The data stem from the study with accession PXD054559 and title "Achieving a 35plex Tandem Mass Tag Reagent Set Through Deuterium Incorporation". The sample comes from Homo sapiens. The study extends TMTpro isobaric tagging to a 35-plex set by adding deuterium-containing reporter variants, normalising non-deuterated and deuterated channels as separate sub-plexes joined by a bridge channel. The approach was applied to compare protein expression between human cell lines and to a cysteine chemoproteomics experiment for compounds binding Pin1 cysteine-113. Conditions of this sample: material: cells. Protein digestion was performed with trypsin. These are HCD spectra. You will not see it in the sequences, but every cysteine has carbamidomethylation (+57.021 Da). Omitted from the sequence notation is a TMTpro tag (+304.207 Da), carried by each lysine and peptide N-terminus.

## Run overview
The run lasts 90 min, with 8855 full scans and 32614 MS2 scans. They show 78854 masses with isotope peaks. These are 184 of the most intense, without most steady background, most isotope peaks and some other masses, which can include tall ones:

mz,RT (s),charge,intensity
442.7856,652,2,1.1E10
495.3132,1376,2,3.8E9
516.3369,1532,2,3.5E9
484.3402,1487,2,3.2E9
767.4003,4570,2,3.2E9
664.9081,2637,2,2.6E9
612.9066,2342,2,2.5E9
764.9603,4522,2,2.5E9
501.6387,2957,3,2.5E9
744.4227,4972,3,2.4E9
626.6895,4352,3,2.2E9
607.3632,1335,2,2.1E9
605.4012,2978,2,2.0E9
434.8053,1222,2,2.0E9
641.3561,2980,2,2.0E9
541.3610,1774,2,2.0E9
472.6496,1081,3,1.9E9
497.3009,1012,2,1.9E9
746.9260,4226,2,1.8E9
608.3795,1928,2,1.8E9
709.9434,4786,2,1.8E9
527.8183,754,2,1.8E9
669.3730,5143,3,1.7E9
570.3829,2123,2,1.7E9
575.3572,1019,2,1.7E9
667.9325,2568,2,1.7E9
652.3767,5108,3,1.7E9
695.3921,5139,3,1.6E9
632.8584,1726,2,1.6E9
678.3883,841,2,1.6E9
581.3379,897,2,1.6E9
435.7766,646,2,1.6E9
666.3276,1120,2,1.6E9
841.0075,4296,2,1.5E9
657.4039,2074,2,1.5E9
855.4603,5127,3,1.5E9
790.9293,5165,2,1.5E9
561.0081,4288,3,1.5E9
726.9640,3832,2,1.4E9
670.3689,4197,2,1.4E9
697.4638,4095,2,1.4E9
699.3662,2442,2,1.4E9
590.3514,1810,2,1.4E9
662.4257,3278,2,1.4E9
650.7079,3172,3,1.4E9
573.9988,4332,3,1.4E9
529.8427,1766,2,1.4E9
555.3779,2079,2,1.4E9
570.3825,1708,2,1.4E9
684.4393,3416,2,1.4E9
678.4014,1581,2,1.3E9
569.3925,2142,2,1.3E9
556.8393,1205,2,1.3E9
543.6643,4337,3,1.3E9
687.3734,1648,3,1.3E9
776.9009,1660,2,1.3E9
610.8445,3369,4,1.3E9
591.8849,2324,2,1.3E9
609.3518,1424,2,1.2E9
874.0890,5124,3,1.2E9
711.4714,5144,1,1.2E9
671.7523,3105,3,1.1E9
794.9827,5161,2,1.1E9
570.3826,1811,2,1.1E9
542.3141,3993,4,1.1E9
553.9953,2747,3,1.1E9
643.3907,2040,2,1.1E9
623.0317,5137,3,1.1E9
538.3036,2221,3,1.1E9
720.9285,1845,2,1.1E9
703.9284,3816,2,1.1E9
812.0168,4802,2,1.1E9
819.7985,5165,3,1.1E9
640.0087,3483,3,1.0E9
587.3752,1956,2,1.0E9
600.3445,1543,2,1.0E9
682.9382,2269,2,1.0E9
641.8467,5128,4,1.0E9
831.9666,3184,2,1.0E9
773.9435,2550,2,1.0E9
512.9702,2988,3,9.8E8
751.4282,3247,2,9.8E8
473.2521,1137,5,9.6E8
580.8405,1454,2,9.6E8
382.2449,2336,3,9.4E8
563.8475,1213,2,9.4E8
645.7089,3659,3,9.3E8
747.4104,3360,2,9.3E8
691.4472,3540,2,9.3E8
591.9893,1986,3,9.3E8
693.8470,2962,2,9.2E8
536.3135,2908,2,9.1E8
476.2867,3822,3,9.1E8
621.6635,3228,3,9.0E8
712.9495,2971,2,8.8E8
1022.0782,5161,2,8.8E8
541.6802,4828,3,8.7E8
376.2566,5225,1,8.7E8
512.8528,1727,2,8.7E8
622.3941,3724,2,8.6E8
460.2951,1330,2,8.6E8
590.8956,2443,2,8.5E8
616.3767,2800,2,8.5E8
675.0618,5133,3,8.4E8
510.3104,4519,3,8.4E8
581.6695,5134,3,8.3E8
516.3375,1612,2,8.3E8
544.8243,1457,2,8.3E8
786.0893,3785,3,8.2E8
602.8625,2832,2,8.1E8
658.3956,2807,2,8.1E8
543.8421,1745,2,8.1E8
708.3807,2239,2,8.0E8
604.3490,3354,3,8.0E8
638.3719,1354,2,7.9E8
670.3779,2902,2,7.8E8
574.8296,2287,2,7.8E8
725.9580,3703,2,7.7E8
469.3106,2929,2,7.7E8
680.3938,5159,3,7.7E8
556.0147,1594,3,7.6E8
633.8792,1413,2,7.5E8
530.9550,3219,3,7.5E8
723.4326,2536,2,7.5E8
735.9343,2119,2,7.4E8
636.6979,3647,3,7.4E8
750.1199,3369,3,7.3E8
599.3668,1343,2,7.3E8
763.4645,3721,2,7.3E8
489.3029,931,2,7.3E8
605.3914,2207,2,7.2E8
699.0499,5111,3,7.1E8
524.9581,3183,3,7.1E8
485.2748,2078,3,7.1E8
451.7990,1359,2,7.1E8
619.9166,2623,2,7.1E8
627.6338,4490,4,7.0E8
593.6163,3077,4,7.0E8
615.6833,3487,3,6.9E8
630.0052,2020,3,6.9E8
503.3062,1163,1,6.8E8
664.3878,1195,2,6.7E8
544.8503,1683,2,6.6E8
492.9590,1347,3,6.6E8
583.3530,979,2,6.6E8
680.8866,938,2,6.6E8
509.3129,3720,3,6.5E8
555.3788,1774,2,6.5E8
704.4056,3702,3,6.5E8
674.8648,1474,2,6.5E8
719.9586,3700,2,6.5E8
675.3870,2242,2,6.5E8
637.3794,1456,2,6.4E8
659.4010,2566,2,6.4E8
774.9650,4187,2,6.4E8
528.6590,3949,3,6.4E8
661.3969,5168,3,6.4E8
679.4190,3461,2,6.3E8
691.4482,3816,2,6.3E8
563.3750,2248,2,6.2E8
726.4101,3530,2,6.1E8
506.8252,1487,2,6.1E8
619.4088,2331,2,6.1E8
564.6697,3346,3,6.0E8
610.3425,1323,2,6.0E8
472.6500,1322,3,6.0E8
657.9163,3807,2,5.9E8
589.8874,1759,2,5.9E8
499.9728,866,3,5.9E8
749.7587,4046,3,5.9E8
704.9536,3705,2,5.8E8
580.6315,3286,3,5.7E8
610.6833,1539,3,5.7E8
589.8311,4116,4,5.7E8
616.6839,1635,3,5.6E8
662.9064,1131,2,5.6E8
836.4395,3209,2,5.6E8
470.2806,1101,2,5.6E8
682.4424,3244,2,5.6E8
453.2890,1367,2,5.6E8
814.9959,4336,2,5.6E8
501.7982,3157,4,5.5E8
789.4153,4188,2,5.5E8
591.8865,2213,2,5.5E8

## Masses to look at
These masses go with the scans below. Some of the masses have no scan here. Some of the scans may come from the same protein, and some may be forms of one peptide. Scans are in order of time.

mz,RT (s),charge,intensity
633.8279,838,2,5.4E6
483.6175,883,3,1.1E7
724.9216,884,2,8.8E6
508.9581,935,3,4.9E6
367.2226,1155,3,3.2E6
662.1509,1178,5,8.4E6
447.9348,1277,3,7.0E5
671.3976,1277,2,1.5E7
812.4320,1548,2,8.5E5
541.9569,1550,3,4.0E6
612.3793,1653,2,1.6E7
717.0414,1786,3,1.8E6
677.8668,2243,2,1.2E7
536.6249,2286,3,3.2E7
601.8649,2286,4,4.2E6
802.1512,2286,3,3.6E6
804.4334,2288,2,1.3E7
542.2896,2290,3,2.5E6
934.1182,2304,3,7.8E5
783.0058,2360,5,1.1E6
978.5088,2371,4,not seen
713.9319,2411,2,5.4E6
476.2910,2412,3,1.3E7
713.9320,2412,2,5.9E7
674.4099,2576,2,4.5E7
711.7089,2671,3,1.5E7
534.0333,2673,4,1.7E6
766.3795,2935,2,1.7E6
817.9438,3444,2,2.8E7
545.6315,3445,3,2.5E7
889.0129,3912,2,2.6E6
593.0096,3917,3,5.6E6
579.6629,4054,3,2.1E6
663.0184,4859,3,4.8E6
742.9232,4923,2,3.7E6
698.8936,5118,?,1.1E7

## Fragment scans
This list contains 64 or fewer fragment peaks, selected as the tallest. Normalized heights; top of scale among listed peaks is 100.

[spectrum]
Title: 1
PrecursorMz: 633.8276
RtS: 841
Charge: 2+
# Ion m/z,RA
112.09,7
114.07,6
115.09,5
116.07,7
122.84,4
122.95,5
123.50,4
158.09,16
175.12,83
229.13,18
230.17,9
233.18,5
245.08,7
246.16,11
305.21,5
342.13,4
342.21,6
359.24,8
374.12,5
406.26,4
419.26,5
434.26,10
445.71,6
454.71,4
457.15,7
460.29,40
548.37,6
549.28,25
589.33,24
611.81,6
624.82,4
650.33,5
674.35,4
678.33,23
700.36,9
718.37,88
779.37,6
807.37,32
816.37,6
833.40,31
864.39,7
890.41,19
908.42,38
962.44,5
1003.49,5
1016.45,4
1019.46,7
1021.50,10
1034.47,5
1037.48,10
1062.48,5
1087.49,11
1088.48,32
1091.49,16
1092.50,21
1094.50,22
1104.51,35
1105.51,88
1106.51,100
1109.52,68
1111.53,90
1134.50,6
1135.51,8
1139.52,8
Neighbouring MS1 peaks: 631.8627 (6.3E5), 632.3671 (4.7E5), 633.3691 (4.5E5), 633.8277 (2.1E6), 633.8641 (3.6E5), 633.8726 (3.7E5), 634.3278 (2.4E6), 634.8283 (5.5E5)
Annotation: {"imm R-NH3": 112.09, "y1-NH3+": 158.09, "y1+": 175.12, "y2-NH3+": 229.13, "int(DE)": 245.08, "y2+": 246.16, "cleaved tag": 305.21, "y3-NH3+": 342.21, "y3+": 359.24, "int(DEE)": 374.12, "a1+": 406.26, "b1+": 434.26, "y4+": 460.29, "b2+": 549.28, "y5+": 589.33, "parent-H2O++": 624.82, "a3+": 650.33, "b3+": 678.33, "y6-H2O+": 700.36, "y6+": 718.37, "a4+": 779.37, "b4+": 807.37, "y7-NH3+": 816.37, "y7+": 833.40, "b5-H2O+": 890.41, "b5+": 908.42, "b6-H2O+": 1003.49, "b6+": 1021.50}
Likeliest peptide: EDEETLAR [99%]
Protein: CWF19-like protein 1 (CWF19L1, Q69YN2)

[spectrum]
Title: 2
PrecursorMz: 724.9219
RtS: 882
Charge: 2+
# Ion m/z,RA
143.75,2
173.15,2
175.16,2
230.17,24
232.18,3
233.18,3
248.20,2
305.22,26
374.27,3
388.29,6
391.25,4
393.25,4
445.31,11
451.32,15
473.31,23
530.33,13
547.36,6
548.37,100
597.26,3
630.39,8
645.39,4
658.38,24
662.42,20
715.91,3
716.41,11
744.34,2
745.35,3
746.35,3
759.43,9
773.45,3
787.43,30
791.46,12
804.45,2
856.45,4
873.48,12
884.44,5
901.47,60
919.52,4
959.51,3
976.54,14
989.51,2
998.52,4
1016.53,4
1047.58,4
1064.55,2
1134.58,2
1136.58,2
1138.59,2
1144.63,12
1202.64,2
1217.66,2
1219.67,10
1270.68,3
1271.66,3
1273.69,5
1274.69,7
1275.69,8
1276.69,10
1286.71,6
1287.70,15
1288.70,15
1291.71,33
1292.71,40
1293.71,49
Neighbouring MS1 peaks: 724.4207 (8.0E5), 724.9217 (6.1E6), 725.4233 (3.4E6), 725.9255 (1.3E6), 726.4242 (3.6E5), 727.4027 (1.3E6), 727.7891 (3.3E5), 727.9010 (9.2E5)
Annotation: {"cleaved tag": 305.22, "a1+": 374.27, "a2+": 445.31, "y1+": 451.32, "b2+": 473.31, "b3+": 530.33, "y2+": 548.37, "a4+": 630.39, "y3-NH3+": 645.39, "b4+": 658.38, "y3+": 662.42, "parent-H2O++": 715.91, "parent-NH3++": 716.41, "a5+": 759.43, "y4-H2O+": 773.45, "b5+": 787.43, "y4+": 791.46, "a6+": 873.48, "b6-NH3+": 884.44, "b6+": 901.47, "y5+": 919.52, "y6-NH3+": 959.51, "y6+": 976.54, "b7+": 998.52, "y7+": 1047.58}
Likeliest peptide: PAGQENPK [99%]
Protein: Aspartate--tRNA ligase, mitochondrial (DARS2, Q6PI48)

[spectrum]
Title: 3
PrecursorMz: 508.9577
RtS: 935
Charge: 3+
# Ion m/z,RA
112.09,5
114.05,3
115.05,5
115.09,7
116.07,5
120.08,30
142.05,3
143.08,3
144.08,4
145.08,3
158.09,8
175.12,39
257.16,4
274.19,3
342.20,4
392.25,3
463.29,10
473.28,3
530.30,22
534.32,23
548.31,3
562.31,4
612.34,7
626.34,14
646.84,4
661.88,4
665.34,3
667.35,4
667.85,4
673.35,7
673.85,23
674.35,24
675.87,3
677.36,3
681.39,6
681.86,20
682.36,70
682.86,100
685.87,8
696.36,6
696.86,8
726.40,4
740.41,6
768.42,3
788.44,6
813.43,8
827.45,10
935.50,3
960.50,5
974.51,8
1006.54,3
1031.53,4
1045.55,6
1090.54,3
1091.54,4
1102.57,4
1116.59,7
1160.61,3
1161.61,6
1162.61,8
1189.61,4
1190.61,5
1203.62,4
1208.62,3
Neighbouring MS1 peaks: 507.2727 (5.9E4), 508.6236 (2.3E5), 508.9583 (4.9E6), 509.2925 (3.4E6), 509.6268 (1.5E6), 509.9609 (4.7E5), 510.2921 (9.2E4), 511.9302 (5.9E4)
Annotation: {"imm R-NH3": 112.09, "imm F": 120.08, "y1-NH3+": 158.09, "y1+": 175.12, "y2-NH3+": 257.16, "y2+": 274.19, "y6-NH3++": 342.20, "b1+": 392.25, "b2+": 463.29, "y4+": 473.28, "y5+": 530.30, "b3+": 534.32, "b9++": 562.31, "b10++": 626.34, "b11++": 675.87, "b4+": 681.39, "y7-NH3+": 740.41, "b5+": 768.42, "y8-NH3+": 827.45, "y9-NH3+": 974.51, "y10-NH3+": 1045.55, "y11-NH3+": 1116.59}
Likeliest peptide: SAAFSGR(+14.02)GAQVR [85%]
Protein: Keratin, type II cytoskeletal 7 (KRT7, P08729) (or a close relative)

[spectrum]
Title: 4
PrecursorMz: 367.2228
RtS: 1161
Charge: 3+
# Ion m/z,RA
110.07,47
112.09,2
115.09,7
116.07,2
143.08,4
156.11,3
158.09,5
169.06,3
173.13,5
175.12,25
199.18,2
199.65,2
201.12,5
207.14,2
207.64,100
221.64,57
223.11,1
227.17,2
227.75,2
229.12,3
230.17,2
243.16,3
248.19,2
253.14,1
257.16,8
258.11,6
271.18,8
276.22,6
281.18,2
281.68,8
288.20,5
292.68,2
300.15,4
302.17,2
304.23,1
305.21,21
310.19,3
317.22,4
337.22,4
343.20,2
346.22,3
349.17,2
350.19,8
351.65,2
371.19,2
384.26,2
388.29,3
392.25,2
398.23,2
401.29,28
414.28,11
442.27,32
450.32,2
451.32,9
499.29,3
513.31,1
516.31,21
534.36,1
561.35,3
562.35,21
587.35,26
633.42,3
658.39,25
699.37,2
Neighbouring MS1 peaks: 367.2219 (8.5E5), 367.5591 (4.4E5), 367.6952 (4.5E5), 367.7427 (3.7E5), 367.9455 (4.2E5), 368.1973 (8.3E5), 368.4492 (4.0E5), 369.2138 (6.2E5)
Annotation: {"imm H": 110.07, "imm R-NH3": 112.09, "int(AA-CO)": 115.09, "int(AA)": 143.08, "y1-NH3+": 158.09, "y1+": 175.12, "int(LL-CO)": 199.18, "int(DL-CO)": 201.12, "b1++": 221.64, "int(LL)": 227.17, "int(DL)": 229.12, "b2++": 257.16, "int(AAD)": 258.11, "y2-NH3+": 271.18, "y2+": 288.20, "b3++": 292.68, "int(ADL)": 300.15, "cleaved tag": 305.21, "b4++": 350.19, "int(AADL)": 371.19, "y3-NH3+": 384.26, "y3+": 401.29, "a1+": 414.28, "b1+": 442.27, "y4-NH3+": 499.29, "b2+": 513.31, "y4+": 516.31, "y5+": 587.35, "y6+": 658.39, "b4+": 699.37}
Likeliest peptide: HAADLLR [99%]
Protein: Oxidoreductase NAD-binding domain-containing protein 1 (OXNAD1, Q96HP4)

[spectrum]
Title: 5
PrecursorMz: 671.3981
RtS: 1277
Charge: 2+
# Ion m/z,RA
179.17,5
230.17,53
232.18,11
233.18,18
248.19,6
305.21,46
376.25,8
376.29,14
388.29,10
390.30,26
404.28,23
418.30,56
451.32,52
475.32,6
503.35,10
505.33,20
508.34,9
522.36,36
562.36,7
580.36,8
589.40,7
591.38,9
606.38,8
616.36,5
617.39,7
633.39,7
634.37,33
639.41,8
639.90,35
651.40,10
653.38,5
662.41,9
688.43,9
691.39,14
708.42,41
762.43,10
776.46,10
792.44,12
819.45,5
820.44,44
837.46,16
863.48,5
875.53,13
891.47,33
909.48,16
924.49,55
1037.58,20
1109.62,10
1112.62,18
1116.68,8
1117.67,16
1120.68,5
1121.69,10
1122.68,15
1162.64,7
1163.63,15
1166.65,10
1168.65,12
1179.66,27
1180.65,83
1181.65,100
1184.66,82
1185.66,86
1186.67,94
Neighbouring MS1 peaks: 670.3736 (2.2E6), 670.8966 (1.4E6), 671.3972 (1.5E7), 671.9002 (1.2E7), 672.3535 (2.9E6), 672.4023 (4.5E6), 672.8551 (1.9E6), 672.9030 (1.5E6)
Annotation: {"cleaved tag": 305.21, "a1+": 390.30, "b1+": 418.30, "y1+": 451.32, "b2+": 505.33, "y2+": 522.36, "a3+": 606.38, "b3-H2O+": 616.36, "y3-H2O+": 633.39, "b3+": 634.37, "y3+": 651.40, "b4+": 691.39, "y4+": 708.42, "a5+": 792.44, "y5-H2O+": 819.45, "b5+": 820.44, "y5+": 837.46, "a6+": 863.48, "b6+": 891.47, "y6+": 924.49}
Likeliest peptide: LSEGEAK [99%]
Protein: Transport and Golgi organization protein 1 homolog (MIA3, Q5JRA6)

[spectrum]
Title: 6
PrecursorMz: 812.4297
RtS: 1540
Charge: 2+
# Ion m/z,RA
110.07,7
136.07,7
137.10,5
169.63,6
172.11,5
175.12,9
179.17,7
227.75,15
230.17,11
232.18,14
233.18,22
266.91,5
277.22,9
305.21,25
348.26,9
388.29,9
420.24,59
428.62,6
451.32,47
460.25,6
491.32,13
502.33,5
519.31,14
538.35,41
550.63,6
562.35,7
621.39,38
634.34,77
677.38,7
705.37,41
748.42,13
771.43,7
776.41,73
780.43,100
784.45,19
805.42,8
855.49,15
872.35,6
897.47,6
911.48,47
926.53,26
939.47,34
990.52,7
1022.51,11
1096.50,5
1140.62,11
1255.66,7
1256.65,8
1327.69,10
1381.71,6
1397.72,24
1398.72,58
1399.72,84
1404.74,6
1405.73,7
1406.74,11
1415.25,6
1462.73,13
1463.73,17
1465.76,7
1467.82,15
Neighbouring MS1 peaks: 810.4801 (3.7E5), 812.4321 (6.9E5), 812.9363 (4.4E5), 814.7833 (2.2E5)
Annotation: {"imm Y": 136.07, "cleaved tag": 305.21, "b1+": 420.24, "y1+": 451.32, "y5++": 460.25, "a2+": 491.32, "b2+": 519.31, "y2+": 538.35, "y3-CH4SO+": 621.39, "b3+": 634.34, "a4+": 677.38, "b4+": 705.37, "a5+": 748.42, "b5+": 776.41, "parent-CH4SO++": 780.43, "y4-CH4SO+": 784.45, "y5-CH4SO+": 855.49, "a6+": 911.48, "y6-CH4SO+": 926.53, "b6+": 939.47, "y6+": 990.52, "b7-CH4SO+": 1022.51, "y8-CH4SO+": 1140.62}
Likeliest peptide: DVDAAYM(+15.99)SK [99%]
Protein: Keratin, type II cytoskeletal 7 (KRT7, P08729) (or a close relative)

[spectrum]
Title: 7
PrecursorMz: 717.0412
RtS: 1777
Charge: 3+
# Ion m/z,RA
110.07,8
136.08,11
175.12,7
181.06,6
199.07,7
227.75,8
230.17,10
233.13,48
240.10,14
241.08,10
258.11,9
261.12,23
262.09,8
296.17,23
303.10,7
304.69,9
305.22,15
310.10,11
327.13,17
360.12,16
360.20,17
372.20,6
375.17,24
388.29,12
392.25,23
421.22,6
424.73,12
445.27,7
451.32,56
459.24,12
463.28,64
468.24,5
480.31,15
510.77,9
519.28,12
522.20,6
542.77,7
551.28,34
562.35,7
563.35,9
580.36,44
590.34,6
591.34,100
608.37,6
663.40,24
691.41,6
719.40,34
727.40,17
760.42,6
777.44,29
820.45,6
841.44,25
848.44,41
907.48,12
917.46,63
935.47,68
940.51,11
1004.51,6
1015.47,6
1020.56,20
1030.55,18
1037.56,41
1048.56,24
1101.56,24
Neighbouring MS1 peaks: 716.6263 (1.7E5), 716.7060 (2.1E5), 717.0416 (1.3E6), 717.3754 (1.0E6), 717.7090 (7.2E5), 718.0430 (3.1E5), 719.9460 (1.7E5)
Annotation: {"imm Y": 136.08, "int(PY-CO)": 233.13, "int(QE-H2O)": 240.10, "int(QE)": 258.11, "int(PY)": 261.12, "int(NM(+15.99))": 262.09, "cleaved tag": 305.22, "int(PYN)": 375.17, "b1+": 392.25, "y4++": 421.22, "b2-H2O+": 445.27, "y1+": 451.32, "b2+": 463.28, "y6-CH4SO++": 519.28, "int(PYNM(+15.99))": 522.20, "y6-NH3++": 542.77, "y6++": 551.28, "y2-H2O+": 562.35, "a3+": 563.35, "y2+": 580.36, "b3+": 591.34, "y3-CH4SO+": 663.40, "a4+": 691.41, "b4+": 719.40, "y3+": 727.40, "y4-CH4SO+": 777.44, "a5+": 820.45, "y4+": 841.44, "b5+": 848.44, "a6+": 907.48, "b6-H2O+": 917.46, "b6+": 935.47, "y5-CH4SO+": 940.51, "y5+": 1004.51, "a7+": 1020.56, "b7-H2O+": 1030.55, "y6-CH4SO+": 1037.56, "b7+": 1048.56, "y6+": 1101.56}
Likeliest peptide: SAQQESLPYNM(+15.99)EK [99%]
Protein: Transport and Golgi organization protein 1 homolog (MIA3, Q5JRA6)

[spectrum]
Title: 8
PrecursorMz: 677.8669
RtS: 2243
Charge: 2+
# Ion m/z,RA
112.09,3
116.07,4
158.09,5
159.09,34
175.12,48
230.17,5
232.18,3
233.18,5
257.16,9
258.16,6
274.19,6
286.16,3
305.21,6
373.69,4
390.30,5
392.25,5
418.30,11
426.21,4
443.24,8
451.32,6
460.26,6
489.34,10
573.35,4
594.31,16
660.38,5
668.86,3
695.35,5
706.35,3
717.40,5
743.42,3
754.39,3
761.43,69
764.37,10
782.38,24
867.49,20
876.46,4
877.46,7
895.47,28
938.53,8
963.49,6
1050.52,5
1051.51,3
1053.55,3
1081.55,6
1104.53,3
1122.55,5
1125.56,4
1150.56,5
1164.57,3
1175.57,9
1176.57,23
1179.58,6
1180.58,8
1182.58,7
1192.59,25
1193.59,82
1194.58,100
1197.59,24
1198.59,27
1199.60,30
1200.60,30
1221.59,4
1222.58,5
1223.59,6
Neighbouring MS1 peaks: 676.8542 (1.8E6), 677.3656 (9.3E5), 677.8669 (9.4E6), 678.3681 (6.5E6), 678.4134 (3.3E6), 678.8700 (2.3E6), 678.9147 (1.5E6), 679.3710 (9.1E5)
Annotation: {"imm R-NH3": 112.09, "y1-NH3+": 158.09, "imm W": 159.09, "y1+": 175.12, "y2-NH3+": 257.16, "y2+": 274.19, "cleaved tag": 305.21, "b1+": 392.25, "y3-NH3+": 443.24, "y3+": 460.26, "y4+": 573.35, "b3+": 594.31, "y5+": 660.38, "parent-H2O++": 668.86, "b4+": 695.35, "y6-H2O+": 743.42, "a5+": 754.39, "y6+": 761.43, "b5-H2O+": 764.37, "b5+": 782.38, "y7+": 876.46, "b6-H2O+": 877.46, "b6+": 895.47, "y8+": 963.49, "a7+": 1053.55, "b7+": 1081.55}
Likeliest peptide: SSDTSLWVR [99%]
Protein: CMP-sialic acid transporter (SLC35A1, P78382)

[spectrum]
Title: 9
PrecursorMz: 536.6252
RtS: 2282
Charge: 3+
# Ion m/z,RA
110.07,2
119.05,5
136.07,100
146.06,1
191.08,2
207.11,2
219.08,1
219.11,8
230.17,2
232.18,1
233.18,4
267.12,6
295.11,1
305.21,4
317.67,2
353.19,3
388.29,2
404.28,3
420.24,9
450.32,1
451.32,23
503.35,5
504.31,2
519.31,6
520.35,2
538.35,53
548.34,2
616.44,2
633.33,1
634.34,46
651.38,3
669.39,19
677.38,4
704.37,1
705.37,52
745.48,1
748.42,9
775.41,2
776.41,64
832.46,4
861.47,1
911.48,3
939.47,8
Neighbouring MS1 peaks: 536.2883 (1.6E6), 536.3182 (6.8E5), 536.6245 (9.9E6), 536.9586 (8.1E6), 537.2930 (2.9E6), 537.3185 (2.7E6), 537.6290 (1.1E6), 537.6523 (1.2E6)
Against scan 6, the neutral mass is about 15.99 Da lighter. Shared peaks include that scan's b1+, b2+, b3+, b4+, b5+, b6+, y1+ and y2+.
Annotation: {"imm Y": 136.07, "int(MS-CO)": 191.08, "int(MS)": 219.08, "int(YM-CO)": 267.12, "int(YM)": 295.11, "cleaved tag": 305.21, "b1+": 420.24, "y1+": 451.32, "b2+": 519.31, "y2+": 538.35, "b3+": 634.34, "y3-H2O+": 651.38, "y3+": 669.39, "a4+": 677.38, "b4+": 705.37, "a5+": 748.42, "b5+": 776.41, "y4+": 832.46, "a6+": 911.48, "b6+": 939.47}
Likeliest peptide: DVDAAYMSK [99%]
Protein: Keratin, type II cytoskeletal 7 (KRT7, P08729) (or a close relative)

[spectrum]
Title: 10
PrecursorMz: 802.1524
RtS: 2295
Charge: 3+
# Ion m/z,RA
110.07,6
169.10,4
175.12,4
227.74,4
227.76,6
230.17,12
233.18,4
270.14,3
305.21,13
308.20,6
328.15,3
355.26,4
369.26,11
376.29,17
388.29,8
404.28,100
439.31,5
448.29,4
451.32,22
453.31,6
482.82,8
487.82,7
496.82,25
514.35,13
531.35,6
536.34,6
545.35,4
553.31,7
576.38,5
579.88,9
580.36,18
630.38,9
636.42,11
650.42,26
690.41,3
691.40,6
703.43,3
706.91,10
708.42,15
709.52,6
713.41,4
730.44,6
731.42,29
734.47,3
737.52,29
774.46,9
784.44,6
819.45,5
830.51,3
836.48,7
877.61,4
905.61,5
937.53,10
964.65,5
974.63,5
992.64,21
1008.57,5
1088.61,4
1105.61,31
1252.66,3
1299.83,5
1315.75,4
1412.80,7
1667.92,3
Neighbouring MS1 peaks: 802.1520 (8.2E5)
Annotation: {"int(PA)": 169.10, "int(PAT)": 270.14, "cleaved tag": 305.21, "int(PPL)": 308.20, "b1++": 369.26, "y1+": 451.32, "b3++": 453.31, "b4-H2O++": 487.82, "b4++": 496.82, "b5-H2O++": 536.34, "b5++": 545.35, "y7++": 553.31, "y2+": 580.36, "b7++": 650.42, "y3-H2O+": 690.41, "y3-NH3+": 691.40, "y10++": 706.91, "y3+": 708.42, "a1+": 709.52, "b9++": 734.47, "b1+": 737.52, "y4-NH3+": 819.45, "y4+": 836.48, "a3+": 877.61, "b3+": 905.61, "y5+": 937.53, "a4+": 964.65, "b4-H2O+": 974.63, "b4+": 992.64, "y6+": 1008.57, "y7-NH3+": 1088.61, "y7+": 1105.61, "b7+": 1299.83, "y9+": 1315.75, "y10+": 1412.80, "y13+": 1667.92}
Likeliest peptide: KPASPPLPATQQEK [99%]
Protein: Capping protein-inhibiting regulator of actin dynamics (CRACD, Q6ZU35)

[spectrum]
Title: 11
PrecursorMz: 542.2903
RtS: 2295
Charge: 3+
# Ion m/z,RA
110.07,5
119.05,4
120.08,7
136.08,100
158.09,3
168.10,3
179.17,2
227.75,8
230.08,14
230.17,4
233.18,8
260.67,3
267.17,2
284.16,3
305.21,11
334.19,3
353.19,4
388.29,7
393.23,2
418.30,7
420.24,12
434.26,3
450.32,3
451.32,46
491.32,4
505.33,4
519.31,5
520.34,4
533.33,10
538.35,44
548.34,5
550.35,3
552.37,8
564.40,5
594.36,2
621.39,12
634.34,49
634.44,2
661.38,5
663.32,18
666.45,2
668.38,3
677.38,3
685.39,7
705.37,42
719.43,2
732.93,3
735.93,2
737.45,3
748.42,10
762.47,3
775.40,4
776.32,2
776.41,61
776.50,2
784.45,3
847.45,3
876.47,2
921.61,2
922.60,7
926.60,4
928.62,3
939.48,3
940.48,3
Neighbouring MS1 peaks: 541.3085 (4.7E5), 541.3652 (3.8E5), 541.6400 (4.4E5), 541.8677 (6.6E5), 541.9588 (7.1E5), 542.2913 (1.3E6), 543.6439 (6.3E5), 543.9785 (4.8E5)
Annotation: {"imm Y": 136.08, "y2-H2O++": 260.67, "cleaved tag": 305.21, "y3-H2O++": 334.19, "b1+": 420.24, "y1+": 451.32, "a2+": 491.32, "b2+": 519.31, "y2-H2O+": 520.34, "y2+": 538.35, "y3-CH4SO+": 621.39, "b3+": 634.34, "a4+": 677.38, "y3+": 685.39, "b4+": 705.37, "a5+": 748.42, "b5+": 776.41, "y4-CH4SO+": 784.45, "b6+": 939.48, "b6+ iso1": 940.48}
Likeliest peptide: DVDAAYM(+15.99)SK as its M+1 isotope [99%]
Protein: Keratin, type II cytoskeletal 7 (KRT7, P08729) (or a close relative)

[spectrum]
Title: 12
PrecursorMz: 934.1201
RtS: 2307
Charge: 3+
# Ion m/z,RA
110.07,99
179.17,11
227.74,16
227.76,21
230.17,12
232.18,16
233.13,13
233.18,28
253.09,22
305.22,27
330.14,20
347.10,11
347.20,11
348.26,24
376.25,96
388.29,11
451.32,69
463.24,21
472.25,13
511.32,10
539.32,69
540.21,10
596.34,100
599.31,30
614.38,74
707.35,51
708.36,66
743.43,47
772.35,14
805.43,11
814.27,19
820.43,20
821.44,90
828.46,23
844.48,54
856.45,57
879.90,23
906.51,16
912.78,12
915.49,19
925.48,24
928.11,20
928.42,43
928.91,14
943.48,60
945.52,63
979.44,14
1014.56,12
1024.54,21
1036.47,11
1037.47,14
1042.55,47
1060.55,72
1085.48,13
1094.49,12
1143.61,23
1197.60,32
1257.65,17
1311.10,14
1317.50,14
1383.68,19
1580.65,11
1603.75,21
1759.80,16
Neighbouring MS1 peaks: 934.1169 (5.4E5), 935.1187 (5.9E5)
Annotation: {"imm H": 110.07, "int(HD)": 253.09, "cleaved tag": 305.22, "int(CGE)": 347.10, "a1+": 348.26, "b1+": 376.25, "y1+": 451.32, "a2+": 511.32, "b2+": 539.32, "b3+": 596.34, "y7++": 599.31, "y2+": 614.38, "y3+": 743.43, "y10++": 772.35, "a5+": 828.46, "y4+": 844.48, "b5+": 856.45, "y12++": 879.90, "a6+": 915.49, "b6-H2O+": 925.48, "parent-H2O+++": 928.11, "b14++": 928.42, "b6+": 943.48, "y5+": 945.52, "a7+": 1014.56, "b7-H2O+": 1024.54, "b7+": 1042.55, "y6+": 1060.55, "b17-NH3++": 1085.48, "y16-NH3++": 1094.49, "b8+": 1143.61, "y7+": 1197.60, "b9+": 1257.65, "y9+": 1383.68, "b12+": 1603.75}
Likeliest peptide: AYGPYSVTNCGEHDTTEYK [99%]
Protein: Tyrosine-protein phosphatase non-receptor type 6 (PTPN6, P29350)

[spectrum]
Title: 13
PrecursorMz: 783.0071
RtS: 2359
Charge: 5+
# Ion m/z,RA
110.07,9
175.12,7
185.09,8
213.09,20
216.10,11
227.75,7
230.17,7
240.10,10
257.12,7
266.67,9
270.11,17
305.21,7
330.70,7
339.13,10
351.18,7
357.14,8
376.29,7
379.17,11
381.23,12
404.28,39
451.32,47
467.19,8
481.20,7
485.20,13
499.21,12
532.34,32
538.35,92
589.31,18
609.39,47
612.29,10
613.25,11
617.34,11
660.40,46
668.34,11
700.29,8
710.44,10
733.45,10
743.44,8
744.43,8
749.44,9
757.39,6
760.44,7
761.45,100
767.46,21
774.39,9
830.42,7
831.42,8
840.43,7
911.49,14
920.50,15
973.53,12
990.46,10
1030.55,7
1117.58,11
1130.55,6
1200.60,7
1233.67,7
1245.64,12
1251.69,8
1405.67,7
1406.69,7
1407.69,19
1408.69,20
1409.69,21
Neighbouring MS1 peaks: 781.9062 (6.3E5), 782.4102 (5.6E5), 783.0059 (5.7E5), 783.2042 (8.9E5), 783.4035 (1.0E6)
Annotation: {"imm H": 110.07, "int(SP)": 185.09, "int(PD)": 213.09, "int(SQ)": 216.10, "int(QQ)": 257.12, "int(PDG)": 270.11, "cleaved tag": 305.21, "int(PDGS)": 357.14, "a1+": 376.29, "int(PSGH)": 379.17, "b1+": 404.28, "y1+": 451.32, "int(PDGSQ)": 485.20, "int(PDGTQ)": 499.21, "b2+": 532.34, "y2+": 538.35, "int(PSGHPL)": 589.31, "y3+": 609.39, "y10-H2O++": 617.34, "b3+": 660.40, "y4+": 710.44, "a4+": 733.45, "b4-H2O+": 743.44, "y5-H2O+": 749.44, "b4+": 761.45, "y5+": 767.46, "y16-H2O++": 911.49, "y16++": 920.50, "b6+": 973.53, "b7+": 1030.55, "b8+": 1117.58, "y10-H2O+": 1233.67, "b9+": 1245.64, "y10+": 1251.69}
Likeliest peptide: VQQTPDGSQQSPDGTQLPSGHPLPATSQGTASK [90%]
Protein: 5-aminolevulinate synthase, non-specific, mitochondrial (ALAS1, P13196)

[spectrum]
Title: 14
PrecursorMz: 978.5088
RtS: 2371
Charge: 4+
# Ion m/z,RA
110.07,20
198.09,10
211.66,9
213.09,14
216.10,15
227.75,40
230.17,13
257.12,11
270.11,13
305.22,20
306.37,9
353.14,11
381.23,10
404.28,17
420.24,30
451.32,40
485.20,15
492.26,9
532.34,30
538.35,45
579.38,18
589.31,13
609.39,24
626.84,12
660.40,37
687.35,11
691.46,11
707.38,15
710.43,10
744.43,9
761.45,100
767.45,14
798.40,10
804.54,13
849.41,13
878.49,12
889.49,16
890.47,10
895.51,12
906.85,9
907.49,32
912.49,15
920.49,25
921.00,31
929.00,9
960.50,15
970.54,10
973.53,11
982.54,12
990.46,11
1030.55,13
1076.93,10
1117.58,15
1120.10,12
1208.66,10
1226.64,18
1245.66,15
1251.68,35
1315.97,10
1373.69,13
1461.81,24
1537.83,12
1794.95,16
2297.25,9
Same neutral mass as scan 13, at another charge and at about the same time. The peaks in common include scan 13's b9+, y1+, y2+, y3+, y4+, y5+, y10+ and y16++.
Annotation: {"imm H": 110.07, "int(SQ-H2O)": 198.09, "int(PD)": 213.09, "int(SQ)": 216.10, "int(QQ)": 257.12, "int(PDG)": 270.11, "cleaved tag": 305.22, "b1+": 404.28, "y1+": 451.32, "int(PDGSQ)": 485.20, "b2+": 532.34, "y2+": 538.35, "int(PSGHPL)": 589.31, "y3+": 609.39, "b3+": 660.40, "y4+": 710.43, "b4-NH3+": 744.43, "b4+": 761.45, "y5+": 767.45, "y6-NH3+": 878.49, "y6+": 895.51, "y16++": 920.49, "y16++ iso1": 921.00, "b6+": 973.53, "y7+": 982.54, "b7+": 1030.55, "b8+": 1117.58, "y20++": 1120.10, "b9+": 1245.66, "y10+": 1251.68, "b10+": 1373.69, "y12+": 1461.81}
Likeliest peptide: VQQTPDGSQQSPDGTQLPSGHPLPATSQGTASK [99%]
Protein: 5-aminolevulinate synthase, non-specific, mitochondrial (ALAS1, P13196)

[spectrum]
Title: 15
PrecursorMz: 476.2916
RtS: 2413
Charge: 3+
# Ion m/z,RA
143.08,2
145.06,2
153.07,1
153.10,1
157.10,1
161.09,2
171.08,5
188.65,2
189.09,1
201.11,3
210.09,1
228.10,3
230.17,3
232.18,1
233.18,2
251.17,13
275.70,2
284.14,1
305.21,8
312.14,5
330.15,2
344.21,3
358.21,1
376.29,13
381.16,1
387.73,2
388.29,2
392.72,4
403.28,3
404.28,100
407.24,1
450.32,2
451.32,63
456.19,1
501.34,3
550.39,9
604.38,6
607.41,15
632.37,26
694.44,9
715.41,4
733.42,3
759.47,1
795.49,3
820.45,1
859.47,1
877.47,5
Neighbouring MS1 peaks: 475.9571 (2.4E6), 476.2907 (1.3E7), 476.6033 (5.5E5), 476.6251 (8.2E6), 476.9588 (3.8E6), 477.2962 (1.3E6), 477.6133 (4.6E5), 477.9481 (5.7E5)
Annotation: {"int(SG)": 145.06, "int(GV)": 157.10, "int(TS-CO)": 161.09, "int(TS-H2O)": 171.08, "int(TS)": 189.09, "y2++": 275.70, "cleaved tag": 305.21, "int(PMT-H2O)": 312.14, "int(PMT)": 330.15, "a1+": 376.29, "b1+": 404.28, "y1+": 451.32, "b2+": 501.34, "y2+": 550.39, "a3+": 604.38, "y3+": 607.41, "b3+": 632.37, "y4+": 694.44, "b4-H2O+": 715.41, "b4+": 733.42, "y5+": 795.49, "b5+": 820.45, "b6-H2O+": 859.47, "b6+": 877.47}
Likeliest peptide: VPMTSGVK [99%]
Protein: Sarcoplasmic/endoplasmic reticulum calcium ATPase 2 (ATP2A2, P16615)

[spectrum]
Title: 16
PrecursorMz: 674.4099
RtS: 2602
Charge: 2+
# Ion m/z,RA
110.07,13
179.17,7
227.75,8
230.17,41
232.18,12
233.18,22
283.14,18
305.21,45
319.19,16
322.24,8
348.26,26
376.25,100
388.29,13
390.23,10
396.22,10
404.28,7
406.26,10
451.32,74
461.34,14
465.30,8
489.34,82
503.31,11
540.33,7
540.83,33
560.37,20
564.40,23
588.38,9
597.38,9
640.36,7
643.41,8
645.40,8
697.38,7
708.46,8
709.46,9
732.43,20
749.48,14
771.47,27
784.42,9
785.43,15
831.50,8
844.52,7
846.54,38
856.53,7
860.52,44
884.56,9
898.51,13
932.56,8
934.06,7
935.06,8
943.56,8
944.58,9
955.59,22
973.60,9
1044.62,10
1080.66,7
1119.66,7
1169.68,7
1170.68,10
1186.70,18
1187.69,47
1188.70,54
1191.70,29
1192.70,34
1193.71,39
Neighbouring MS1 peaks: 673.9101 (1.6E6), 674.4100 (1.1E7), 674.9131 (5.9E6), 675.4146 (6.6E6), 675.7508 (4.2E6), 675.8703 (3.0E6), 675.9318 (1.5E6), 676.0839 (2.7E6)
Annotation: {"cleaved tag": 305.21, "b1+": 406.26, "y1+": 451.32, "a2+": 465.30, "y2+": 564.40, "b3+": 640.36, "b4+": 697.38, "y4+": 708.46, "b5+": 784.42}
Likeliest peptide: TSFGSLK [90%]
Protein: NADH dehydrogenase [ubiquinone] flavoprotein 1, mitochondrial (NDUFV1, P49821)

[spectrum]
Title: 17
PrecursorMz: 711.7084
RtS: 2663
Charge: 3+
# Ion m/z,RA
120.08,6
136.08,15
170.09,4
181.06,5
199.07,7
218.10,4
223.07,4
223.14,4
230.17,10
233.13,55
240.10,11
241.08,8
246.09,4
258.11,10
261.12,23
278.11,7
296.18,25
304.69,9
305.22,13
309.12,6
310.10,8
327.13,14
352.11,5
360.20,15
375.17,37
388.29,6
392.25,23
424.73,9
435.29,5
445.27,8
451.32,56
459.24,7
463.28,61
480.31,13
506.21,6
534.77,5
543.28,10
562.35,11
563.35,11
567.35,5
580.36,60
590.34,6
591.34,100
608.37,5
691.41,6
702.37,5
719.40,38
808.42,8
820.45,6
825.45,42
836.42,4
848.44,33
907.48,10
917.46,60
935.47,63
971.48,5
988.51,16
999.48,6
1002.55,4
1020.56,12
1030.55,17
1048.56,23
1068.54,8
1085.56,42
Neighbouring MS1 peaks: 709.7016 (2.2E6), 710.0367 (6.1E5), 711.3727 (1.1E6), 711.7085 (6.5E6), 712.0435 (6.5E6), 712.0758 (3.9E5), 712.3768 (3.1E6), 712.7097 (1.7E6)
Compared with scan 7, the neutral mass is about 16.00 Da lighter. The peaks in common include scan 7's b2+, b3+, b4+, b5+, b6+, b7+, y1+ and y2+. Moved by the same mass, divided by the ion's charge: that scan's y4+ to 825.45, y5+ to 988.51, y6+ to 1085.56, y6++ to 543.28.
Annotation: {"imm Y": 136.08, "int(NM-CO)": 218.10, "int(PY-CO)": 233.13, "int(QE-H2O)": 240.10, "int(NM)": 246.09, "int(QE)": 258.11, "int(PY)": 261.12, "int(YN)": 278.11, "cleaved tag": 305.22, "int(PYN)": 375.17, "b1+": 392.25, "a2+": 435.29, "b2-H2O+": 445.27, "y1+": 451.32, "b2+": 463.28, "int(PYNM)": 506.21, "y6-NH3++": 534.77, "y6++": 543.28, "y2-H2O+": 562.35, "a3+": 563.35, "y2+": 580.36, "b3+": 591.34, "a4+": 691.41, "b4-NH3+": 702.37, "b4+": 719.40, "y4-NH3+": 808.42, "a5+": 820.45, "y4+": 825.45, "b5+": 848.44, "a6+": 907.48, "b6-H2O+": 917.46, "b6+": 935.47, "y5-NH3+": 971.48, "y5+": 988.51, "a7+": 1020.56, "b7-H2O+": 1030.55, "b7+": 1048.56, "y6-NH3+": 1068.54, "y6+": 1085.56}
Likeliest peptide: SAQQESLPYNMEK [99%]
Protein: Transport and Golgi organization protein 1 homolog (MIA3, Q5JRA6)

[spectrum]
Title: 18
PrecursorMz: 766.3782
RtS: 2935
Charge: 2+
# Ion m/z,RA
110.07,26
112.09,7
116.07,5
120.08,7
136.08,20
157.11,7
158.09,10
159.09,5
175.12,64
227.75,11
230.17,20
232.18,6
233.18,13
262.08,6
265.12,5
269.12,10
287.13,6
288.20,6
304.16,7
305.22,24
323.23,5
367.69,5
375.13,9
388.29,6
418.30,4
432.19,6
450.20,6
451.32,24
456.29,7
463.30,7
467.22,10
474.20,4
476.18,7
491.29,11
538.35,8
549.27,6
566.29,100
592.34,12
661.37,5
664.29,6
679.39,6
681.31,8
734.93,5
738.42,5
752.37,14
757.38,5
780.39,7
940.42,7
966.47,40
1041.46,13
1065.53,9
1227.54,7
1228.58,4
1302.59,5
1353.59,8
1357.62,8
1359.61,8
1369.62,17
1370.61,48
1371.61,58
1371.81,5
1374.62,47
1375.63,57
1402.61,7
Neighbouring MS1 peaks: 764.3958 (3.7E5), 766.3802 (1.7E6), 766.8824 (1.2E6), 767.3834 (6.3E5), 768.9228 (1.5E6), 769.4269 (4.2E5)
Annotation: {"imm R-NH3": 112.09, "imm Y": 136.08, "y1-H2O+": 157.11, "y1-NH3+": 158.09, "imm W": 159.09, "y1+": 175.12, "int(TC)": 262.08, "y2-NH3+": 287.13, "y2+": 304.16, "cleaved tag": 305.22, "int(CVD)": 375.13, "y3-NH3+": 450.20, "a1+": 463.30, "y3+": 467.22, "int(CVDV)": 474.20, "int(TCVD)": 476.18, "b1+": 491.29, "y4-NH3+": 549.27, "y4+": 566.29, "b2+": 592.34, "y5-NH3+": 664.29, "y5+": 681.31, "b3+": 752.37, "parent-H2O++": 757.38, "y6+": 780.39, "y7+": 940.42, "b5+": 966.47, "y8+": 1041.46, "b6+": 1065.53}
Likeliest peptide: WTCVDVYER [99%]
Protein: TSC22 domain family protein 4 (TSC22D4, Q9Y3Q8)

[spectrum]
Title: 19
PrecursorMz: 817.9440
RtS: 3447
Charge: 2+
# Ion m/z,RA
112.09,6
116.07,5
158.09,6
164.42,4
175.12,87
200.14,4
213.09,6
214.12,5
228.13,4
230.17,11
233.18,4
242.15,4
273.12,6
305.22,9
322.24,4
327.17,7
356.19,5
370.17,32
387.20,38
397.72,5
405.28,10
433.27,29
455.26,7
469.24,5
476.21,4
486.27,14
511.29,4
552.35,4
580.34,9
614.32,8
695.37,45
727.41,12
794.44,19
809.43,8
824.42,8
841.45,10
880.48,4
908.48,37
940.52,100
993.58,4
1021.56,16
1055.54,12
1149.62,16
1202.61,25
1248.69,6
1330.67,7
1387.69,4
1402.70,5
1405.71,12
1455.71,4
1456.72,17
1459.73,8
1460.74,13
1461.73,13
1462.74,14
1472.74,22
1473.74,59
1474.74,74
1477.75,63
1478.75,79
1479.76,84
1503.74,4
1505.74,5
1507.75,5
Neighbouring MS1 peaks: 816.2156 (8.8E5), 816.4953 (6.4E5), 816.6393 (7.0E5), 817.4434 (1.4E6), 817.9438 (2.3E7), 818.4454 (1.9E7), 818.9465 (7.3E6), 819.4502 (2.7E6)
Annotation: {"imm R-NH3": 112.09, "y1-NH3+": 158.09, "y1+": 175.12, "int(NL-CO)": 200.14, "int(PD)": 213.09, "int(VN)": 214.12, "int(NL)": 228.13, "int(LQ)": 242.15, "y2-NH3+": 273.12, "cleaved tag": 305.22, "int(NLQ)": 356.19, "y3-NH3+": 370.17, "y3+": 387.20, "a1+": 405.28, "b1+": 433.27, "int(VNLQ)": 455.26, "y4-NH3+": 469.24, "int(FDVN)": 476.21, "y4+": 486.27, "a2+": 552.35, "b2+": 580.34, "y5+": 614.32, "b3+": 695.37, "y6+": 727.41, "b4+": 794.44, "parent-NH3++": 809.43, "y7-NH3+": 824.42, "y7+": 841.45, "a5+": 880.48, "b5+": 908.48, "y8+": 940.52, "b6+": 1021.56, "y9+": 1055.54, "b7+": 1149.62, "y10+": 1202.61, "b8+": 1248.69}
Likeliest peptide: QFDVNLQVPDR [99%]
Protein: Transport and Golgi organization protein 1 homolog (MIA3, Q5JRA6)

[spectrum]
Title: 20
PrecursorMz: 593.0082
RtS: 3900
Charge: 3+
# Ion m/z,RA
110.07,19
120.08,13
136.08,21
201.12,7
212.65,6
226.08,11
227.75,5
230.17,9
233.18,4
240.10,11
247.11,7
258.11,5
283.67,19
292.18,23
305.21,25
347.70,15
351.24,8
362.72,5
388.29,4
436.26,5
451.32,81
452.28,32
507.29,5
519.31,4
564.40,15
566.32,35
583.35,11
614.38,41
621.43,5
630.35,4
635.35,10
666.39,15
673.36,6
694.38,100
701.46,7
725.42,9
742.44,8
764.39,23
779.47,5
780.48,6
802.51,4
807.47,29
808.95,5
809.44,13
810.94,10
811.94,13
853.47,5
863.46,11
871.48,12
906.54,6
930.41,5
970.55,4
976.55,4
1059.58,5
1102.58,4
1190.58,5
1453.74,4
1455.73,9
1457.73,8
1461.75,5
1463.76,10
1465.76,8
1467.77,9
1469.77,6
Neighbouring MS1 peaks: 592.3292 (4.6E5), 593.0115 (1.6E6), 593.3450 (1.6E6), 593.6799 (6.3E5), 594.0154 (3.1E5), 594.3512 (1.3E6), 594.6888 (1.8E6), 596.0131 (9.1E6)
Annotation: {"imm F": 120.08, "imm Y": 136.08, "int(EQ-H2O)": 240.10, "int(EQ)": 258.11, "cleaved tag": 305.21, "y1+": 451.32, "b1+": 452.28, "b2+": 566.32, "y2+": 614.38, "a3+": 666.39, "b3+": 694.38, "y3-NH3+": 725.42, "y3+": 742.44, "a4+": 779.47, "b4+": 807.47, "y4-H2O+": 853.47, "y4+": 871.48, "b5+": 906.54, "y5+": 970.55}
Likeliest peptide: FNQLVEQYK [99%]
Protein: RNA-binding protein 28 (RBM28, Q9NW13)

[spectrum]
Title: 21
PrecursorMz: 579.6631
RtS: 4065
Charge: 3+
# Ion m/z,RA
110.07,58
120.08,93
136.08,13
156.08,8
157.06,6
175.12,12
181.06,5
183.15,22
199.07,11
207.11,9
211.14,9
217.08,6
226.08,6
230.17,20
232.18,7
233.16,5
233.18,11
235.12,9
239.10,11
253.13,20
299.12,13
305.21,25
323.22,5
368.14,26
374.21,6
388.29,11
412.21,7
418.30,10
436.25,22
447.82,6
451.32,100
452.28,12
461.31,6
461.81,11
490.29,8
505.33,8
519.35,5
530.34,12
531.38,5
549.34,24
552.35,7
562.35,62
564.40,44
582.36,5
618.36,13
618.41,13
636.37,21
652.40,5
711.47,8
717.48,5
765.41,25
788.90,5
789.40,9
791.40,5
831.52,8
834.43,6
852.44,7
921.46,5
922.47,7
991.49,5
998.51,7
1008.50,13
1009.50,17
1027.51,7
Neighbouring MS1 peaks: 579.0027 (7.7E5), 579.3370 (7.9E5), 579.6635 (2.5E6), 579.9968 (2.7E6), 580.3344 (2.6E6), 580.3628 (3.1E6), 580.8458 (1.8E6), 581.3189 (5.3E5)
Annotation: {"imm F": 120.08, "cleaved tag": 305.21, "b1+": 436.25, "y1+": 451.32, "b2+": 549.34, "y2+": 564.40, "b3-H2O+": 618.36, "b3+": 636.37, "y3+": 711.47, "b4+": 765.41, "b5-H2O+": 834.43, "b5+": 852.44, "b6-H2O+": 921.46, "b7-H2O+": 1008.50}
Likeliest peptide: MLSESSSFLK [99%]
Protein: C1GALT1-specific chaperone 1 (C1GALT1C1, Q96EU7)

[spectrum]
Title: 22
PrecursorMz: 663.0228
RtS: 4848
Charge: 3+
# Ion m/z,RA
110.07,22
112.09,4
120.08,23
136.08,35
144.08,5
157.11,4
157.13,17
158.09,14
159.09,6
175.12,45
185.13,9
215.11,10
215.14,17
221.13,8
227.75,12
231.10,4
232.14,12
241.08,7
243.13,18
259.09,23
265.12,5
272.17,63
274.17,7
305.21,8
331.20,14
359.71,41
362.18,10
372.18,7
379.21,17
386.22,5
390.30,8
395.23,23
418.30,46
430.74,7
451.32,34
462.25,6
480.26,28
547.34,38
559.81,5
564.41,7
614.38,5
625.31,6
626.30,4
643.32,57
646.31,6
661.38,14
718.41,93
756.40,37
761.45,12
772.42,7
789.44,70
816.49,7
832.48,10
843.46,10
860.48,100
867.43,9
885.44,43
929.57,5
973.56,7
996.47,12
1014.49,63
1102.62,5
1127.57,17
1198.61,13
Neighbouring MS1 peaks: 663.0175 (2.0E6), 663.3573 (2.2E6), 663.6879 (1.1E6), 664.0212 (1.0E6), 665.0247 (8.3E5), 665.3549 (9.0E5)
Annotation: {"imm R-NH3": 112.09, "imm F": 120.08, "imm Y": 136.08, "y1-H2O+": 157.11, "int(AI-CO)": 157.13, "y1-NH3+": 158.09, "y1+": 175.12, "int(AI)": 185.13, "y2-NH3+": 215.11, "int(IE-CO)": 215.14, "int(EE-CO)": 231.10, "y2+": 232.14, "int(EE-H2O)": 241.08, "int(IE)": 243.13, "int(EE)": 259.09, "int(YT)": 265.12, "cleaved tag": 305.21, "y3-NH3+": 362.18, "int(IEE)": 372.18, "y3+": 379.21, "a1+": 390.30, "b1+": 418.30, "y4-H2O+": 462.25, "y4+": 480.26, "b2+": 547.34, "y5-H2O+": 625.31, "y5-NH3+": 626.30, "y5+": 643.32, "b3+": 661.38, "b4+": 718.41, "y6+": 756.40, "a5+": 761.45, "b5-NH3+": 772.42, "b5+": 789.44, "a6+": 832.48, "b6-NH3+": 843.46, "b6+": 860.48, "y7-H2O+": 867.43, "y7+": 885.44, "b7+": 973.56, "y8-H2O+": 996.47, "y8+": 1014.49, "b8+": 1102.62, "y9+": 1127.57, "y10+": 1198.61}
Likeliest peptide: IENGAAIEEIYTFGR [99%]
Protein: Serine/threonine-protein kinase 33 (STK33, Q9BYT3)

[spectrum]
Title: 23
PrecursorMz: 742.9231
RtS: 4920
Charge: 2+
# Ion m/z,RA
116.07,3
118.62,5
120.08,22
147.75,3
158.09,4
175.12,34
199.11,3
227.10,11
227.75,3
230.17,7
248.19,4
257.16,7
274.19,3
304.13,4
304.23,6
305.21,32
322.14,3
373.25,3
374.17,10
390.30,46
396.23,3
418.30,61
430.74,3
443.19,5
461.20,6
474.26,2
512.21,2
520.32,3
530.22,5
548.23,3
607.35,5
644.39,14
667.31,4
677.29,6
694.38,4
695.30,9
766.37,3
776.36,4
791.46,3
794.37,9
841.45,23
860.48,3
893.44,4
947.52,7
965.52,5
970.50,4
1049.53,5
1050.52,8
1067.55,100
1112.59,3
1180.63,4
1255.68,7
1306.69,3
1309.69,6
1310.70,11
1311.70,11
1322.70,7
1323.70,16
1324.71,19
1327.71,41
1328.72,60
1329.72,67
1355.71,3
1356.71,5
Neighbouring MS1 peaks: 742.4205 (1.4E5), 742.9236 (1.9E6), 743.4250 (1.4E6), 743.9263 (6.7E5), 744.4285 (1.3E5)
Annotation: {"imm F": 120.08, "y1-NH3+": 158.09, "y1+": 175.12, "int(PE-CO)": 199.11, "int(PE)": 227.10, "y2-NH3+": 257.16, "y2+": 274.19, "int(FSS-H2O)": 304.13, "cleaved tag": 305.21, "int(FSS)": 322.14, "y3+": 373.25, "int(PEF)": 374.17, "a1+": 390.30, "b1+": 418.30, "int(PEFS)": 461.20, "y4+": 520.32, "int(PEFSS)": 548.23, "y5+": 607.35, "b3+": 644.39, "y6+": 694.38, "int(PEFSSF)": 695.30, "b4+": 791.46, "y7+": 841.45, "b5-H2O+": 860.48, "b6-H2O+": 947.52, "b6+": 965.52, "y8+": 970.50, "y9-H2O+": 1049.53, "y9-NH3+": 1050.52, "y9+": 1067.55, "b7+": 1112.59}
Likeliest peptide: IPEFSSFVVR [99%]
Protein: Aspartate--tRNA ligase, mitochondrial (DARS2, Q6PI48)

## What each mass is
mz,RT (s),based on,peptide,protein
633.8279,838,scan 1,EDEETLAR,CWF19L1
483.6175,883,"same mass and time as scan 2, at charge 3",PAGQENPK,DARS2
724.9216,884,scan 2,PAGQENPK,DARS2
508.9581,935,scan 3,SAAFSGR(+14.02)GAQVR,KRT7 (or a close relative)
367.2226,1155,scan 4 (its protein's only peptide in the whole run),HAADLLR,OXNAD1 (rests on one peptide)
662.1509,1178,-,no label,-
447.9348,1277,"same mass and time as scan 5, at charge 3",LSEGEAK,MIA3
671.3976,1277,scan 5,LSEGEAK,MIA3
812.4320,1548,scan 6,DVDAAYM(+15.99)SK,KRT7 (or a close relative)
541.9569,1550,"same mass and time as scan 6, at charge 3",DVDAAYM(+15.99)SK,KRT7 (or a close relative)
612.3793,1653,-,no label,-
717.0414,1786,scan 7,SAQQESLPYNM(+15.99)EK,MIA3
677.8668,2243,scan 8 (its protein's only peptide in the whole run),SSDTSLWVR,SLC35A1 (rests on one peptide)
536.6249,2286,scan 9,DVDAAYMSK,KRT7 (or a close relative)
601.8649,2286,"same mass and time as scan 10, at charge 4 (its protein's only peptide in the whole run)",KPASPPLPATQQEK,CRACD (rests on one peptide)
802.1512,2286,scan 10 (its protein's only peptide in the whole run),KPASPPLPATQQEK,CRACD (rests on one peptide)
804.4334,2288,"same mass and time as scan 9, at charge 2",DVDAAYMSK,KRT7 (or a close relative)
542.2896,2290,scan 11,DVDAAYM(+15.99)SK as its M+1 isotope,KRT7 (or a close relative)
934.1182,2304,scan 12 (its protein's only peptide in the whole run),AYGPYSVTNCGEHDTTEYK,PTPN6 (rests on one peptide)
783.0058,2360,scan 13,VQQTPDGSQQSPDGTQLPSGHPLPATSQGTASK,ALAS1
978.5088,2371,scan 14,VQQTPDGSQQSPDGTQLPSGHPLPATSQGTASK,ALAS1
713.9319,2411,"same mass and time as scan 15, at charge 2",VPMTSGVK,ATP2A2
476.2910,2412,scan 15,VPMTSGVK,ATP2A2
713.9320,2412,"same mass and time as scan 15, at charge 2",VPMTSGVK,ATP2A2
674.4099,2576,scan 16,TSFGSLK,NDUFV1
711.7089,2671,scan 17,SAQQESLPYNMEK,MIA3
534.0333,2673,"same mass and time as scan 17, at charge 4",SAQQESLPYNMEK,MIA3
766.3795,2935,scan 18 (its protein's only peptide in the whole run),WTCVDVYER,TSC22D4 (rests on one peptide)
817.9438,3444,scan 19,QFDVNLQVPDR,MIA3
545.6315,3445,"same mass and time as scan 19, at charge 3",QFDVNLQVPDR,MIA3
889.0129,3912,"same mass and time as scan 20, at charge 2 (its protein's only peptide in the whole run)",FNQLVEQYK,RBM28 (rests on one peptide)
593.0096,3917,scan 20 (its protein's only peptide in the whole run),FNQLVEQYK,RBM28 (rests on one peptide)
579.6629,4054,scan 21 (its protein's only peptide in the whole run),MLSESSSFLK,C1GALT1C1 (rests on one peptide)
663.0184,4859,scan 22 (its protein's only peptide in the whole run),IENGAAIEEIYTFGR,STK33 (rests on one peptide)
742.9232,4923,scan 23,IPEFSSFVVR,DARS2
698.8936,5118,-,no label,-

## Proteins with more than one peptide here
- Scans 2 and 23: 2 peptides of Aspartate--tRNA ligase, mitochondrial (DARS2, Q6PI48). These scans cover residues 41-50 and 126-133 of its 645 residues.
- Scans 3, 6, 9 and 11: 2 peptides of Keratin, type II cytoskeletal 7 (KRT7, P08729). These scans cover residues 14-25 and 200-208 of its 469 residues.
- Scans 5, 7, 17 and 19: 3 peptides of Transport and Golgi organization protein 1 homolog (MIA3, Q5JRA6). These scans cover residues 677-683, 753-763 and 961-973 of its 1907 residues.